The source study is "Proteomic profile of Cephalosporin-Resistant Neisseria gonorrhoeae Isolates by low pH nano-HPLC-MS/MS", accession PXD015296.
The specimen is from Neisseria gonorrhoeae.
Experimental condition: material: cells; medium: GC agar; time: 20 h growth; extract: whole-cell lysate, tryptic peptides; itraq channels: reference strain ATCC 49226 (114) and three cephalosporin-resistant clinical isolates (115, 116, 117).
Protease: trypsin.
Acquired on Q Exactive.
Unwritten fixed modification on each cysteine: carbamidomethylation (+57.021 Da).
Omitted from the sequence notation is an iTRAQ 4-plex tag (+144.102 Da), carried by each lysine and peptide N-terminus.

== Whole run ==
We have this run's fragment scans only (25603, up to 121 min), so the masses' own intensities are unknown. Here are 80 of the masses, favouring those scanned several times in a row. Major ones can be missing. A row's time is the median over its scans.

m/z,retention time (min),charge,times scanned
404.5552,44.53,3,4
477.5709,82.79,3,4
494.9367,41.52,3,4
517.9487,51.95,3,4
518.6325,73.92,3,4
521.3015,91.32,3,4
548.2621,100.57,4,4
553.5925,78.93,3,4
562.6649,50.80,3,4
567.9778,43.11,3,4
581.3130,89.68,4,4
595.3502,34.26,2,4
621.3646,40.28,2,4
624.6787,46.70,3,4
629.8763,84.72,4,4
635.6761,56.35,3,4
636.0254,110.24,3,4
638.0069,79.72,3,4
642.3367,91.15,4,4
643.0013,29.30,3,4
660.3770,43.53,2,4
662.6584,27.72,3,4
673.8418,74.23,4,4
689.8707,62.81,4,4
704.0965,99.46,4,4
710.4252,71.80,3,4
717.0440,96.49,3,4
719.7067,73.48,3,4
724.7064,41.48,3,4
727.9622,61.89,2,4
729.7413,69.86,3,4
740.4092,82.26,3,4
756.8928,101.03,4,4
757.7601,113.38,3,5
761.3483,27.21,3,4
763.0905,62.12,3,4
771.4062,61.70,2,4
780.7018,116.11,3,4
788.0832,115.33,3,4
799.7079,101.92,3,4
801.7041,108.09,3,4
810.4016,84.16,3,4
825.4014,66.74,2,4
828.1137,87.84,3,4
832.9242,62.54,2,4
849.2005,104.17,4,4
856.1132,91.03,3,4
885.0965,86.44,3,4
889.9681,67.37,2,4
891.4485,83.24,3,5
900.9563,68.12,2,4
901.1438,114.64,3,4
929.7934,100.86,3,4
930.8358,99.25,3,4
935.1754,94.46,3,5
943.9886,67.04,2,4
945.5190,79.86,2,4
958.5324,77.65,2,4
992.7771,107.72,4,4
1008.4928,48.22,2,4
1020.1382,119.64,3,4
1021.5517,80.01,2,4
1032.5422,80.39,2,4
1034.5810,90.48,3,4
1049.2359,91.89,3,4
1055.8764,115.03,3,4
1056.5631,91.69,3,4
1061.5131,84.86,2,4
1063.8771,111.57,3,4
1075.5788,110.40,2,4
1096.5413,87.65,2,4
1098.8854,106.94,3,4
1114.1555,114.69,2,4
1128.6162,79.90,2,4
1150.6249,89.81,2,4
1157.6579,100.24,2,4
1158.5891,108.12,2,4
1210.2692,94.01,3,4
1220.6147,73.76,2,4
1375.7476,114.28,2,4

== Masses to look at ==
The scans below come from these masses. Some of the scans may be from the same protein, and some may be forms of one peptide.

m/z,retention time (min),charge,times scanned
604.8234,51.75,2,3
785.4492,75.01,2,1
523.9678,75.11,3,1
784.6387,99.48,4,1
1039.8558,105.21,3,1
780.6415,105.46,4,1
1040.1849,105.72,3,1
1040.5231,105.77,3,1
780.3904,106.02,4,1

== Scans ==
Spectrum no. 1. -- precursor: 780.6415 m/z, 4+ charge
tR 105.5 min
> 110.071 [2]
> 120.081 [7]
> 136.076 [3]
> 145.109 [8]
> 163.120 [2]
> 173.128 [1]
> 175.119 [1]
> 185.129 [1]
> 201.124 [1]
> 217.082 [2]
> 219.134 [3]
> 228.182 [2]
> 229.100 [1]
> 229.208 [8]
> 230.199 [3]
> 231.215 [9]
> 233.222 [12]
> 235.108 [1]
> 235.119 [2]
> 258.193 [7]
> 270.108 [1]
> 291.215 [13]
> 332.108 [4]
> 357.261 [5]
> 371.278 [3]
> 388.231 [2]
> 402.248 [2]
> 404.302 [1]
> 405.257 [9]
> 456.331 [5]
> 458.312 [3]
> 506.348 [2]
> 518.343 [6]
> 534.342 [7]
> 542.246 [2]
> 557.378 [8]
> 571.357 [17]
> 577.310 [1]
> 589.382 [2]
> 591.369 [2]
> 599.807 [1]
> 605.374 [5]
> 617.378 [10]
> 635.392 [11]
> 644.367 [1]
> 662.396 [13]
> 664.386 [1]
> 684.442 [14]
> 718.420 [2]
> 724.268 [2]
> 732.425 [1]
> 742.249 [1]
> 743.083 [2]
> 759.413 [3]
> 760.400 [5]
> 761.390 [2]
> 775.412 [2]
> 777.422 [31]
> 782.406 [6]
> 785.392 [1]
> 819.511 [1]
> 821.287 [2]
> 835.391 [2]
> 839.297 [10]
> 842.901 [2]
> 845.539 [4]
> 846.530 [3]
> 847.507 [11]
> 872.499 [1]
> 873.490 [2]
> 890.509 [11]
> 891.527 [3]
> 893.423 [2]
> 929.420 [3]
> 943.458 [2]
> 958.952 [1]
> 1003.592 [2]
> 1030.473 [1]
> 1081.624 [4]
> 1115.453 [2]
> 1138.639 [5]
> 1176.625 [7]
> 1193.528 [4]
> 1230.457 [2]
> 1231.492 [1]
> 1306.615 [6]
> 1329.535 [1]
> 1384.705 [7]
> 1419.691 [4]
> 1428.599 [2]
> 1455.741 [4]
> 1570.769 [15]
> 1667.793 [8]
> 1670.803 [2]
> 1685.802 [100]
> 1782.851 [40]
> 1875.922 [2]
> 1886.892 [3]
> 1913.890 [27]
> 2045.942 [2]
Best candidate: LVVDLYPHGMDADDPMMALLN[Deamidated]GSLNK as its M+1 isotope (probable)
From: N-acetylmuramoyl-L-alanine amidase AmiC (amiC, A0AB74EDI2)
Fragment annotation:
mz,ion
291.215,y1
405.257,y2
518.343,y3
605.374,y4
662.396,y5
777.422,y6
890.509,y7
1003.592,y8
258.193,b1
357.261,b2
456.331,b3
571.357,b4
684.442,b5
847.507,b6
1081.624,b8
1138.639,b9
1384.705,b11
1455.741,b12
1570.769,b13
1685.802,b14
1782.851,b15
1913.890,b16
388.231,y2-NH3
759.413,y6-H2O
760.400,y6-NH3
872.499,y7-H2O
1667.793,b14-H2O
230.199,a1
819.511,a6
173.128,internal SL-CO
185.129,internal AL
201.124,internal SL
229.100,internal PM
235.119,internal PH
110.071,Imm-H
136.076,Imm-Y
145.109,cleaved tag

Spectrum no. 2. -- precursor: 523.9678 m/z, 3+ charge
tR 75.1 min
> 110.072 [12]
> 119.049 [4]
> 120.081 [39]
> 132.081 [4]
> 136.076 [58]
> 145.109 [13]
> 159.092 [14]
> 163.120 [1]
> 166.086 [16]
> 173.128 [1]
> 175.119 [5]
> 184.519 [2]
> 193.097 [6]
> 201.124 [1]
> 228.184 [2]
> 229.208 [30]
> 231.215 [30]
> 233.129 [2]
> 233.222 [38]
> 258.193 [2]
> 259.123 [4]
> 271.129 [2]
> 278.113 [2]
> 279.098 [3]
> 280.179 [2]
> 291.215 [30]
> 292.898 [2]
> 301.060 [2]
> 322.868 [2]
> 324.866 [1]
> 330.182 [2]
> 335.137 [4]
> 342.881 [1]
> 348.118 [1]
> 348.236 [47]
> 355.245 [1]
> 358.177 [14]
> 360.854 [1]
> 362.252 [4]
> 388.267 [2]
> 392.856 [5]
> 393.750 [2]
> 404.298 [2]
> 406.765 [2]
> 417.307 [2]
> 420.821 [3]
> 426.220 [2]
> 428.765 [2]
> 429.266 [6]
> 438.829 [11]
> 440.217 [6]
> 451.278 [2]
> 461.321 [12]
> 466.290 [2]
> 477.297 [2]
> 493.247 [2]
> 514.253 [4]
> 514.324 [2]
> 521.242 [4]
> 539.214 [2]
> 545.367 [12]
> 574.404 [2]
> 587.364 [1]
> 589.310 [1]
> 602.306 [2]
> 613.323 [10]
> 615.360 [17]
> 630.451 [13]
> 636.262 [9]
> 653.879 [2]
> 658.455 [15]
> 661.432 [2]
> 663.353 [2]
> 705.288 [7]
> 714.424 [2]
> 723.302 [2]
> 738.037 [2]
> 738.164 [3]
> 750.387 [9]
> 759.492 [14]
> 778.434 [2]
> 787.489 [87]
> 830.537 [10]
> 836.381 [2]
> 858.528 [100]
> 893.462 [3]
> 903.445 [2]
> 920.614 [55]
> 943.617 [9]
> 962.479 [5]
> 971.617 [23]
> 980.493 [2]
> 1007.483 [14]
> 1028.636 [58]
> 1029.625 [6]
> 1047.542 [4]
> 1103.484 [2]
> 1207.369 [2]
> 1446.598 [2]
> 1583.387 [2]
Best candidate: KQLEALGYNVF (secure)
From: N-acetylmuramoyl-L-alanine amidase AmiC (amiC, A0AB74EDI2)
Fragment annotation:
mz,ion
166.086,y1
417.307,b1
545.367,b2
658.455,b3
787.489,b4
858.528,b5
971.617,b6
1028.636,b7
630.451,a3
830.537,a5
943.617,a6
278.113,internal YN
335.137,internal GYN
120.081,Imm-F
136.076,Imm-Y
145.109,cleaved tag

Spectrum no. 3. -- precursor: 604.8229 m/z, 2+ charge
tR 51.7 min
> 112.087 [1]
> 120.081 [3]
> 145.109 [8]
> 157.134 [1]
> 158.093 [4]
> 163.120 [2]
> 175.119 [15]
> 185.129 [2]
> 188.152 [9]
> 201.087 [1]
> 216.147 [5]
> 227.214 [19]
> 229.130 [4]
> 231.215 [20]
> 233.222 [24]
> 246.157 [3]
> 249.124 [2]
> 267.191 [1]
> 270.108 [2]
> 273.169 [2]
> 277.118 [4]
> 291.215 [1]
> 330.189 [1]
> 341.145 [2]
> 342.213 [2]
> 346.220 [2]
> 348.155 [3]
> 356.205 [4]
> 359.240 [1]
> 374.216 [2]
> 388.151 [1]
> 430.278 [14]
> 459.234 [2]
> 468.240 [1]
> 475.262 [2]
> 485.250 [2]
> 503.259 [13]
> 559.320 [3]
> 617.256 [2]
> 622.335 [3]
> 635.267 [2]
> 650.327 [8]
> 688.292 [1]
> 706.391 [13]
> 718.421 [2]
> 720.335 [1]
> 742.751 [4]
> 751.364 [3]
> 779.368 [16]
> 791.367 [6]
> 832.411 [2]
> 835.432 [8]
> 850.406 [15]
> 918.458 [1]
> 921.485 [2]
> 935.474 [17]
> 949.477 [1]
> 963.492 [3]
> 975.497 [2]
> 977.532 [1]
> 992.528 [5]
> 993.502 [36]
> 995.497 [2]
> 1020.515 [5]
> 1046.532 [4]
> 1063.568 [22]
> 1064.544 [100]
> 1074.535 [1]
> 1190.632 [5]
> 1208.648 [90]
Best candidate: AGTEFEALAR (secure)
From: NADPH-dependent 7-cyano-7-deazaguanine reductase (queF, Q5F678)
Fragment annotation:
mz,ion
175.119,y1
246.157,y2
359.240,y3
430.278,y4
559.320,y5
706.391,y6
835.432,y7
993.502,y9
216.147,b1
273.169,b2
374.216,b3
503.259,b4
650.327,b5
779.368,b6
850.406,b7
963.492,b8
158.093,y1-NH3
229.130,y2-NH3
342.213,y3-NH3
975.497,y9-H2O
356.205,b3-H2O
485.250,b4-H2O
188.152,a1
346.220,a3
475.262,a4
622.335,a5
1208.648,parent
348.155,internal FEA
112.087,Imm-R-NH3
120.081,Imm-F
145.109,cleaved tag

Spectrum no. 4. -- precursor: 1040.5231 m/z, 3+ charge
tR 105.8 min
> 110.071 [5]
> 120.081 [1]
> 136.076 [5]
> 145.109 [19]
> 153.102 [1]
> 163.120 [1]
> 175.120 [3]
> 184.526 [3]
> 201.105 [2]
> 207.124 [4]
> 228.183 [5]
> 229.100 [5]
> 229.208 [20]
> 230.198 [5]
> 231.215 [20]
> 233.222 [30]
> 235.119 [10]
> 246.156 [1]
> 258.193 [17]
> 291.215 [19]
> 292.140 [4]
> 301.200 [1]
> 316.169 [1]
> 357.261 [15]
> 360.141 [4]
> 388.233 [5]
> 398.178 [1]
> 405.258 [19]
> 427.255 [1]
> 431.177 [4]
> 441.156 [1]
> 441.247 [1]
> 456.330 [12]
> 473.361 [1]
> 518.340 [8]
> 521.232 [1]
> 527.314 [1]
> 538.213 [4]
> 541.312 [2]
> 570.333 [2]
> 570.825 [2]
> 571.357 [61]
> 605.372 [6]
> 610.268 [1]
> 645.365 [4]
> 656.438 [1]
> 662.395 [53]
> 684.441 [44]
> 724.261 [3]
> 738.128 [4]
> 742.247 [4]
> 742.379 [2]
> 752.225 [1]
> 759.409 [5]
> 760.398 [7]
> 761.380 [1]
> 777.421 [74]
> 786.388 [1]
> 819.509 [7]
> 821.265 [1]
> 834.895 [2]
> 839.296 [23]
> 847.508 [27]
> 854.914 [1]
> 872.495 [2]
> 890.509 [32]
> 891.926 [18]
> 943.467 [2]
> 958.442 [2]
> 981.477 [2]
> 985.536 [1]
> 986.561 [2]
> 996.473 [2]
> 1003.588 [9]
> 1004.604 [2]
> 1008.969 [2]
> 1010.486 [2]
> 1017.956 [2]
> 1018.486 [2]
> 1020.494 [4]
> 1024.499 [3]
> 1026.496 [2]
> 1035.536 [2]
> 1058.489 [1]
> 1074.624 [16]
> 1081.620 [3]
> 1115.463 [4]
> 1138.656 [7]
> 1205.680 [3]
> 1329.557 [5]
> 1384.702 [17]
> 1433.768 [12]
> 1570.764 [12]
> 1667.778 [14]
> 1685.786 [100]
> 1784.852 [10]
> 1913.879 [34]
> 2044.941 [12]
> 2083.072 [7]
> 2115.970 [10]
Best candidate: LVVDLYPHGMDADDPMMALLN[Deamidated]GSLNK as its M+1 isotope (probable)
From: N-acetylmuramoyl-L-alanine amidase AmiC (amiC, A0AB74EDI2)
Fragment annotation:
mz,ion
291.215,y1
405.258,y2
518.340,y3
605.372,y4
662.395,y5
777.421,y6
890.509,y7
1003.588,y8
1074.624,y9
1205.680,y10
1433.768,y12
258.193,b1
357.261,b2
456.330,b3
571.357,b4
684.441,b5
847.508,b6
1081.620,b8
541.312,b8++
1384.702,b11
1570.764,b13
1685.786,b14
891.926,b15++
1913.879,b16
2044.941,b17
2115.970,b18
1058.489,b18++
388.233,y2-NH3
645.365,y5-NH3
759.409,y6-H2O
760.398,y6-NH3
872.495,y7-H2O
986.561,y8-NH3
1667.778,b14-H2O
230.198,a1
819.509,a6
201.105,internal PM-CO
207.124,internal PH-CO
229.100,internal PM
235.119,internal PH
292.140,internal PHG
316.169,internal MAL
360.141,internal PMM
427.255,internal VVDL
431.177,internal PMMA
441.156,internal HGMD
110.071,Imm-H
136.076,Imm-Y
145.109,cleaved tag

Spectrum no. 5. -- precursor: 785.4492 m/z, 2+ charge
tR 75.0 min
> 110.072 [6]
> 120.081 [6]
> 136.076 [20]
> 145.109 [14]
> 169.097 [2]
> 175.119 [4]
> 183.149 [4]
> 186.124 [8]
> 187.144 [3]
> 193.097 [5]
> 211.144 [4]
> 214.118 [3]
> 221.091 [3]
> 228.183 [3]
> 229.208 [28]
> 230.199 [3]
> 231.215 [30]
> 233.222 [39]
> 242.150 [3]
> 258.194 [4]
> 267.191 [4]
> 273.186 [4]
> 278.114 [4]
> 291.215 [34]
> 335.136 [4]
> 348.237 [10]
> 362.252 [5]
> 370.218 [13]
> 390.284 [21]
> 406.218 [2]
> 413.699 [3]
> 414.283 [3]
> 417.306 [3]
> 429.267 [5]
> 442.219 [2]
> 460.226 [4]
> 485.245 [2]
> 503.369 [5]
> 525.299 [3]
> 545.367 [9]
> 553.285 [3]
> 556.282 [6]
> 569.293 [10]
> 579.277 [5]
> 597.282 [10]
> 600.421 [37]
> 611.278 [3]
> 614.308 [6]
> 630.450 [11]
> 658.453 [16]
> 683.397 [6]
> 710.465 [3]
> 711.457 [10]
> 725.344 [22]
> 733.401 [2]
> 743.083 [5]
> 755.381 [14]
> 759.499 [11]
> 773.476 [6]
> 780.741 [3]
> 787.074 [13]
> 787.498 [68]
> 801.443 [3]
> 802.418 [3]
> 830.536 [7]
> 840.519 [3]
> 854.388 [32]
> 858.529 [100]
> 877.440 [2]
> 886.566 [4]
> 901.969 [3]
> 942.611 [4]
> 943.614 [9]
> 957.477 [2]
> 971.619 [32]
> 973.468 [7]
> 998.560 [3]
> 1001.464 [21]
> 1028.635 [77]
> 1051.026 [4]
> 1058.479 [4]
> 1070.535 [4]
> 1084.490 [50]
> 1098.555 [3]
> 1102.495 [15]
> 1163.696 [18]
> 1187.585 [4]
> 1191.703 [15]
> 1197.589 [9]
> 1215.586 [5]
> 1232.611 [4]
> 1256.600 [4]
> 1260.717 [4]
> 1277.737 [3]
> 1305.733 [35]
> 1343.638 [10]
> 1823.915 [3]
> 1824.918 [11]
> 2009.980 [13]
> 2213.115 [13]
The same neutral mass as scan 2, in a different charge state and at about the same time. The peaks in common include scan 2's b1, b2, b3, b4, b5, b6 and b7.
Best candidate: KQLEALGYNVF (secure)
From: N-acetylmuramoyl-L-alanine amidase AmiC (amiC, A0AB74EDI2)
Fragment annotation:
mz,ion
417.306,b1
545.367,b2
658.453,b3
787.498,b4
858.529,b5
971.619,b6
1028.635,b7
1191.703,b8
1305.733,b9
840.519,b5-H2O
630.450,a3
759.499,a4
830.536,a5
242.150,internal ALG
335.136,internal GYN
120.081,Imm-F
136.076,Imm-Y
145.109,cleaved tag

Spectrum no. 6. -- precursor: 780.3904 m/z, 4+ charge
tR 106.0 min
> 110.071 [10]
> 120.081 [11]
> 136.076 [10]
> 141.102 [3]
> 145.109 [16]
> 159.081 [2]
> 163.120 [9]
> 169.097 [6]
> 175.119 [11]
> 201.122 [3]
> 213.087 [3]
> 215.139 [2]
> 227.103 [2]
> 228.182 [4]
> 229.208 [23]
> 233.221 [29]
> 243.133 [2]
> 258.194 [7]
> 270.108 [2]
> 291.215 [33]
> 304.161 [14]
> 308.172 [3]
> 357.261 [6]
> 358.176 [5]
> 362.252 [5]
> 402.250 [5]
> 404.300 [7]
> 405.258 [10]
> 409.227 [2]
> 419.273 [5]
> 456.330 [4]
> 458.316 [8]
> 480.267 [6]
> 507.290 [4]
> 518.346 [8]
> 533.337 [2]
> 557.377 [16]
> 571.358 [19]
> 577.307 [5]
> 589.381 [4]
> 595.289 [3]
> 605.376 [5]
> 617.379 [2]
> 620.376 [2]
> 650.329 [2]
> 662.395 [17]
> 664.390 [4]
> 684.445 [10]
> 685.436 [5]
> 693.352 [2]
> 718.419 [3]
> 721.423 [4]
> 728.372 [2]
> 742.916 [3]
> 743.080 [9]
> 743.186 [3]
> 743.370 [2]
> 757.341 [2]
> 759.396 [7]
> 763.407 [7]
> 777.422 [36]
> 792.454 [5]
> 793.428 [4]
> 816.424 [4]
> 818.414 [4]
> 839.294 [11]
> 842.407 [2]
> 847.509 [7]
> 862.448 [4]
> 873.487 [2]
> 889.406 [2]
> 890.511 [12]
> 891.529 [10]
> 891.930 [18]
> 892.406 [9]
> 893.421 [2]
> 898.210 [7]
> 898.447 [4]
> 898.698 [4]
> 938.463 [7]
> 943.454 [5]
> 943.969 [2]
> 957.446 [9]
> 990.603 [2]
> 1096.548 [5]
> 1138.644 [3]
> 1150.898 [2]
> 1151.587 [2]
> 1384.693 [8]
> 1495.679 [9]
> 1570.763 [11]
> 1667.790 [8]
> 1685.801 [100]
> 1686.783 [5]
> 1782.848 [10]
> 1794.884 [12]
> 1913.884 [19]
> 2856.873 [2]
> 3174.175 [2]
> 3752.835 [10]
Best candidate: LVVDLYPHGMDADDPMMALLN[Deamidated]GSLNK (probable)
From: N-acetylmuramoyl-L-alanine amidase AmiC (amiC, A0AB74EDI2)
Fragment annotation:
mz,ion
291.215,y1
405.258,y2
518.346,y3
605.376,y4
662.395,y5
777.422,y6
890.511,y7
258.194,b1
357.261,b2
456.330,b3
571.358,b4
684.445,b5
847.509,b6
1138.644,b9
1384.693,b11
728.372,b12++
1570.763,b13
1685.801,b14
1782.848,b15
891.930,b15++
1913.884,b16
957.446,b16++
873.487,y7-NH3
1667.790,b14-H2O
201.122,internal SL
213.087,internal DP
110.071,Imm-H
136.076,Imm-Y
145.109,cleaved tag

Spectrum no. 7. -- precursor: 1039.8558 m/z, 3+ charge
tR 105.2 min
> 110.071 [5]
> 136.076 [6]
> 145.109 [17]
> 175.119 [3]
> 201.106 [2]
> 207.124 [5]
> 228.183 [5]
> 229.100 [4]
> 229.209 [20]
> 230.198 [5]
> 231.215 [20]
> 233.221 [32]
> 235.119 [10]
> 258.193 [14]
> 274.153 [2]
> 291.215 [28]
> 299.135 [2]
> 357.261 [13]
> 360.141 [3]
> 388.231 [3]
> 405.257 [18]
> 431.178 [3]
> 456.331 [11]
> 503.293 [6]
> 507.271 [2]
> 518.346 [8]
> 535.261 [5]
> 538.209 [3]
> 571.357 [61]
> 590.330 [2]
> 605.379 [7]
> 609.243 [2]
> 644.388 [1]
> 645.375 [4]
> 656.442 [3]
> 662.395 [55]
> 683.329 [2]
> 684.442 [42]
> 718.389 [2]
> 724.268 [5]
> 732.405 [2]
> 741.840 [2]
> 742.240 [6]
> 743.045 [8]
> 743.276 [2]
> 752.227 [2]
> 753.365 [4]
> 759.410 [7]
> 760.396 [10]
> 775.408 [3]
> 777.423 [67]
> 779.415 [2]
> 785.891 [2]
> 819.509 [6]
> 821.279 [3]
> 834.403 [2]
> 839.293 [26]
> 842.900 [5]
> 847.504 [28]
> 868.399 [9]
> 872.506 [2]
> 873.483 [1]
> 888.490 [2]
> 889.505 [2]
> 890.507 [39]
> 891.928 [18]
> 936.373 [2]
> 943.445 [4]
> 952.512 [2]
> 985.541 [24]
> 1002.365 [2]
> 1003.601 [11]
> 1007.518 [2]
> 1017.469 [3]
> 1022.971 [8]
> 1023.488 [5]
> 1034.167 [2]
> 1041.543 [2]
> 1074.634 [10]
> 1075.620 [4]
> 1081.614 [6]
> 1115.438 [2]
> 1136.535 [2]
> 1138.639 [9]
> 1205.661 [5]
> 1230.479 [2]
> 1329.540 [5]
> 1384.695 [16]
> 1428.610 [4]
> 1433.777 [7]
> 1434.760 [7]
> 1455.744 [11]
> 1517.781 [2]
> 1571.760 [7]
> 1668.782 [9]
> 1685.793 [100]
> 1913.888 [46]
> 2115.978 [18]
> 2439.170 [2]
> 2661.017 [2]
Against scan 6, this peptide measures about 0.99 Da lighter. The peaks in common include that scan's b14, b15++, b16, y1, y2, y3, y4 and y5.
Best candidate: LVVDLYPHGMDADDPMMALLNGSLNK (secure)
From: N-acetylmuramoyl-L-alanine amidase AmiC (amiC, A0AB74EDI2)
Fragment annotation:
mz,ion
291.215,y1
405.257,y2
518.346,y3
605.379,y4
662.395,y5
258.193,b1
357.261,b2
456.331,b3
571.357,b4
684.442,b5
847.504,b6
1081.614,b8
1138.639,b9
1384.695,b11
1455.744,b12
785.891,b13++
1685.793,b14
891.928,b15++
1913.888,b16
1022.971,b17++
2115.978,b18
388.231,y2-NH3
644.388,y5-H2O
645.375,y5-NH3
759.410,y6-NH3
834.403,b14-H2O++
2439.170,b21-NH3
230.198,a1
656.442,a5
819.509,a6
201.106,internal PM-CO
207.124,internal PH-CO
229.100,internal PM
235.119,internal PH
360.141,internal PMM
431.178,internal PMMA
538.209,internal PHGMD
609.243,internal PHGMDA
110.071,Imm-H
136.076,Imm-Y
145.109,cleaved tag

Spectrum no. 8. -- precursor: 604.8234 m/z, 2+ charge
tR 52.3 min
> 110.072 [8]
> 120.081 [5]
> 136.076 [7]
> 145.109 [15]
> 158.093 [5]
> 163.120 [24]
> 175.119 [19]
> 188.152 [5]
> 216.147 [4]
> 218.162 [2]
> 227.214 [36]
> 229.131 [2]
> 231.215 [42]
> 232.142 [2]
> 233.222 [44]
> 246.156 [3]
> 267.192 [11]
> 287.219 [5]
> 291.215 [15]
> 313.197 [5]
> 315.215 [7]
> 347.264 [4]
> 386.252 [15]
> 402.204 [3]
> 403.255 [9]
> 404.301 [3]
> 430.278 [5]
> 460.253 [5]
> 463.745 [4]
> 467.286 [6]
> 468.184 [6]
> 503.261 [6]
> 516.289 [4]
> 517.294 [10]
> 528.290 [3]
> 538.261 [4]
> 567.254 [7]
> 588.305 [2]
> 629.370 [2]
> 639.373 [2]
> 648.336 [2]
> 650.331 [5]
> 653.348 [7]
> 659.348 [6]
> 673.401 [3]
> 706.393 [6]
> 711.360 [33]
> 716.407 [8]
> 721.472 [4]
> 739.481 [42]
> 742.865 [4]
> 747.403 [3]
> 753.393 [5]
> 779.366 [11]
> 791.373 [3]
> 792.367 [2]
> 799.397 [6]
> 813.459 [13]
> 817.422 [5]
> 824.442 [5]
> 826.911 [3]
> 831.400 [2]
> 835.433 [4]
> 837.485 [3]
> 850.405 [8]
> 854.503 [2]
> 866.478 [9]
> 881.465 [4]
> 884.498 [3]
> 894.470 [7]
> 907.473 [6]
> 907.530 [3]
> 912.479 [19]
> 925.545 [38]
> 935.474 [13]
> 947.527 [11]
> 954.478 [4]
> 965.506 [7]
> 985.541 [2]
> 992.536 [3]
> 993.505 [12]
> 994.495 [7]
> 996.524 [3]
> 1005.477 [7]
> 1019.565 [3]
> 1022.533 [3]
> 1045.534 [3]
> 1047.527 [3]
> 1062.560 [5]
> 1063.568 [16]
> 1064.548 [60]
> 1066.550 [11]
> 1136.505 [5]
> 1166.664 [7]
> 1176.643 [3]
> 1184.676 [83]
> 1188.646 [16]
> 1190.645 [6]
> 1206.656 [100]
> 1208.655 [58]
Same precursor as scan 3. Shared peaks include that scan's b6, b7, y1, y2, y4, y6, y7 and y9.
Best candidate: AGTEFEALAR (probable)
From: NADPH-dependent 7-cyano-7-deazaguanine reductase (queF, Q5F678)
Fragment annotation:
mz,ion
175.119,y1
246.156,y2
430.278,y4
706.393,y6
835.433,y7
993.505,y9
216.147,b1
503.261,b4
650.331,b5
779.366,b6
850.405,b7
158.093,y1-NH3
229.131,y2-NH3
817.422,y7-H2O
188.152,a1
120.081,Imm-F
145.109,cleaved tag

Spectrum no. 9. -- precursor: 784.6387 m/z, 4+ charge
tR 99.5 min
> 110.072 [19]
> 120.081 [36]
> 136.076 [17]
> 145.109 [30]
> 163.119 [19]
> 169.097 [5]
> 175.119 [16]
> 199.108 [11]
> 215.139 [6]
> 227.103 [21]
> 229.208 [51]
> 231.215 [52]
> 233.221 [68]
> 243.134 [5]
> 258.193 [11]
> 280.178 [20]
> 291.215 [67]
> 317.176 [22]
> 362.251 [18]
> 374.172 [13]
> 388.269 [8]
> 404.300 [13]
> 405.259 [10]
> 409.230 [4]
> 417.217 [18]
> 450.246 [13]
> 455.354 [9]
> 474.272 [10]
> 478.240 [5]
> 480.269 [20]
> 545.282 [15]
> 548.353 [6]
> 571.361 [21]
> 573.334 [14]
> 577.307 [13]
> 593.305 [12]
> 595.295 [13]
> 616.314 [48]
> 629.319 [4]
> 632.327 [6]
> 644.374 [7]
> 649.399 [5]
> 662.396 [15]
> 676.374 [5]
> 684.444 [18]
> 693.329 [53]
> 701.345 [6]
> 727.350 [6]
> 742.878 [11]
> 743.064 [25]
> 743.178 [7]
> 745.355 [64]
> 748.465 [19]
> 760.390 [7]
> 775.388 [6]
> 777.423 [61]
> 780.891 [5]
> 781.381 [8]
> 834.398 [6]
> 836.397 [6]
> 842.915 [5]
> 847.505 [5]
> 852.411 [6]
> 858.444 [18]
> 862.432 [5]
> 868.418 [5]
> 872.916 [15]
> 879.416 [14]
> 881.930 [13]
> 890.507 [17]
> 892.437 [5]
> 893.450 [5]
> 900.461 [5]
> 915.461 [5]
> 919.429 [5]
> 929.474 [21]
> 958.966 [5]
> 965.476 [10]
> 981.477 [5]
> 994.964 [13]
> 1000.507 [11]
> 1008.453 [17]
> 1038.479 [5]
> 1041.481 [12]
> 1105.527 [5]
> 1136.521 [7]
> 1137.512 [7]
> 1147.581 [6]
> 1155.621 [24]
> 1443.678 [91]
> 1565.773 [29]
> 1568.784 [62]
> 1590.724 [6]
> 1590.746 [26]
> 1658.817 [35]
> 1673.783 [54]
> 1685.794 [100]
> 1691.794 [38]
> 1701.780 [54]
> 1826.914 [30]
Best candidate: LVVDLYPHGMDADDPM[Oxidation]MALLN[Deamidated]GSLNK as its M+1 isotope (uncertain)
From: N-acetylmuramoyl-L-alanine amidase AmiC (amiC, A0AB74EDI2), if the peptide is right
Fragment annotation:
mz,ion
291.215,y1
405.259,y2
662.396,y5
777.423,y6
890.507,y7
258.193,b1
571.361,b4
684.444,b5
847.505,b6
1685.794,b14
760.390,y6-NH3
834.398,b14-H2O++
110.072,Imm-H
136.076,Imm-Y
145.109,cleaved tag

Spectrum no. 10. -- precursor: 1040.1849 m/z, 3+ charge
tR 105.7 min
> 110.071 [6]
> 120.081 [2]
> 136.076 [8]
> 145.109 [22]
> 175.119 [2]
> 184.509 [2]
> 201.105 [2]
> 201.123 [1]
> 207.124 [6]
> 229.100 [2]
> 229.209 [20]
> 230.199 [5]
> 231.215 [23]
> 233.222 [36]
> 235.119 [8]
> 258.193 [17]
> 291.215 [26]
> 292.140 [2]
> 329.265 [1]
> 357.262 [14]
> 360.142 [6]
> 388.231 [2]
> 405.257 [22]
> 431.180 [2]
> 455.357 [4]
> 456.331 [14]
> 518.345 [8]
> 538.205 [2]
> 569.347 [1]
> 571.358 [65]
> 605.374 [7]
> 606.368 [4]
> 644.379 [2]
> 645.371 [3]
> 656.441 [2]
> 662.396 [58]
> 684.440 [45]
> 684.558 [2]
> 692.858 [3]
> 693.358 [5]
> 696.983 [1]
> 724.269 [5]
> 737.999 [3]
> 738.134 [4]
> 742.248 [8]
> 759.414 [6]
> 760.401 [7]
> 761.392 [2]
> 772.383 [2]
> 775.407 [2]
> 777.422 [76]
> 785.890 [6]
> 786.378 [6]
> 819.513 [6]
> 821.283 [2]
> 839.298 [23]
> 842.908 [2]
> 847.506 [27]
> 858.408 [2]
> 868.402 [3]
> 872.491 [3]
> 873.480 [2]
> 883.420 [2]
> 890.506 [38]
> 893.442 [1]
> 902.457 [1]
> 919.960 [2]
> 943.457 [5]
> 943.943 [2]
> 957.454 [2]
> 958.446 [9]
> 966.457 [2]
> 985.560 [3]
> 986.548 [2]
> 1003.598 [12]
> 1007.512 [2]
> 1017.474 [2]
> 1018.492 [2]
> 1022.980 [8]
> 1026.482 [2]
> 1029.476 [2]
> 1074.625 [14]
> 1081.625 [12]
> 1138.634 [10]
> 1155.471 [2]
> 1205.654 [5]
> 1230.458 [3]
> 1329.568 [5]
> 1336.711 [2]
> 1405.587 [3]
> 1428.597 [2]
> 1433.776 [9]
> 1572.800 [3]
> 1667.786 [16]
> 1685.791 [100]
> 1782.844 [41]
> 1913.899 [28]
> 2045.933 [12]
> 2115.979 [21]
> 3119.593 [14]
The same neutral mass as scan 6, at another charge and at about the same time. Shared peaks include scan 6's b16++, y1, y2, y3, y4, y5, y6 and y7.
Best candidate: LVVDLYPHGMDADDPMMALLN[Deamidated]GSLNK (secure)
From: N-acetylmuramoyl-L-alanine amidase AmiC (amiC, A0AB74EDI2)
Fragment annotation:
mz,ion
291.215,y1
405.257,y2
518.345,y3
605.374,y4
662.396,y5
777.422,y6
890.506,y7
1003.598,y8
1074.625,y9
1205.654,y10
1336.711,y11
1433.776,y12
258.193,b1
357.262,b2
456.331,b3
571.358,b4
684.440,b5
847.506,b6
1081.625,b8
1138.634,b9
692.858,b11++
785.890,b13++
1685.791,b14
1782.844,b15
1913.899,b16
957.454,b16++
1022.980,b17++
2115.979,b18
388.231,y2-NH3
644.379,y5-H2O
645.371,y5-NH3
759.414,y6-H2O
760.401,y6-NH3
872.491,y7-H2O
873.480,y7-NH3
986.548,y8-NH3
1667.786,b14-H2O
230.199,a1
329.265,a2
819.513,a6
201.105,internal PM-CO
201.123,internal SL
207.124,internal PH-CO
229.100,internal PM
235.119,internal PH
292.140,internal PHG
360.142,internal PMM
431.180,internal PMMA
538.205,internal PHGMD
110.071,Imm-H
136.076,Imm-Y
145.109,cleaved tag

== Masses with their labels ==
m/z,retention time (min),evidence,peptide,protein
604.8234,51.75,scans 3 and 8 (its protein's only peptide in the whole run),AGTEFEALAR,queF (rests on one peptide)
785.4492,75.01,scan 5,KQLEALGYNVF,amiC
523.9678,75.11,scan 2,KQLEALGYNVF,amiC
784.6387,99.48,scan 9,LVVDLYPHGMDADDPM[Oxidation]MALLN[Deamidated]GSLNK as its M+1 isotope (uncertain),"amiC, if the peptide is right"
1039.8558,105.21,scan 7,LVVDLYPHGMDADDPMMALLNGSLNK,amiC
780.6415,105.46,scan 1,LVVDLYPHGMDADDPMMALLN[Deamidated]GSLNK as its M+1 isotope,amiC
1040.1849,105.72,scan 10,LVVDLYPHGMDADDPMMALLN[Deamidated]GSLNK,amiC
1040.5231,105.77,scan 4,LVVDLYPHGMDADDPMMALLN[Deamidated]GSLNK as its M+1 isotope,amiC
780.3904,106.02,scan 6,LVVDLYPHGMDADDPMMALLN[Deamidated]GSLNK,amiC

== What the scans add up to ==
- Scans 1, 2, 4, 5, 6, 7 and 10: 2 peptides of N-acetylmuramoyl-L-alanine amidase AmiC (amiC, A0AB74EDI2). These scans cover residues 138-163 and 226-236 of its 416 residues. Scan 9 may belong here too.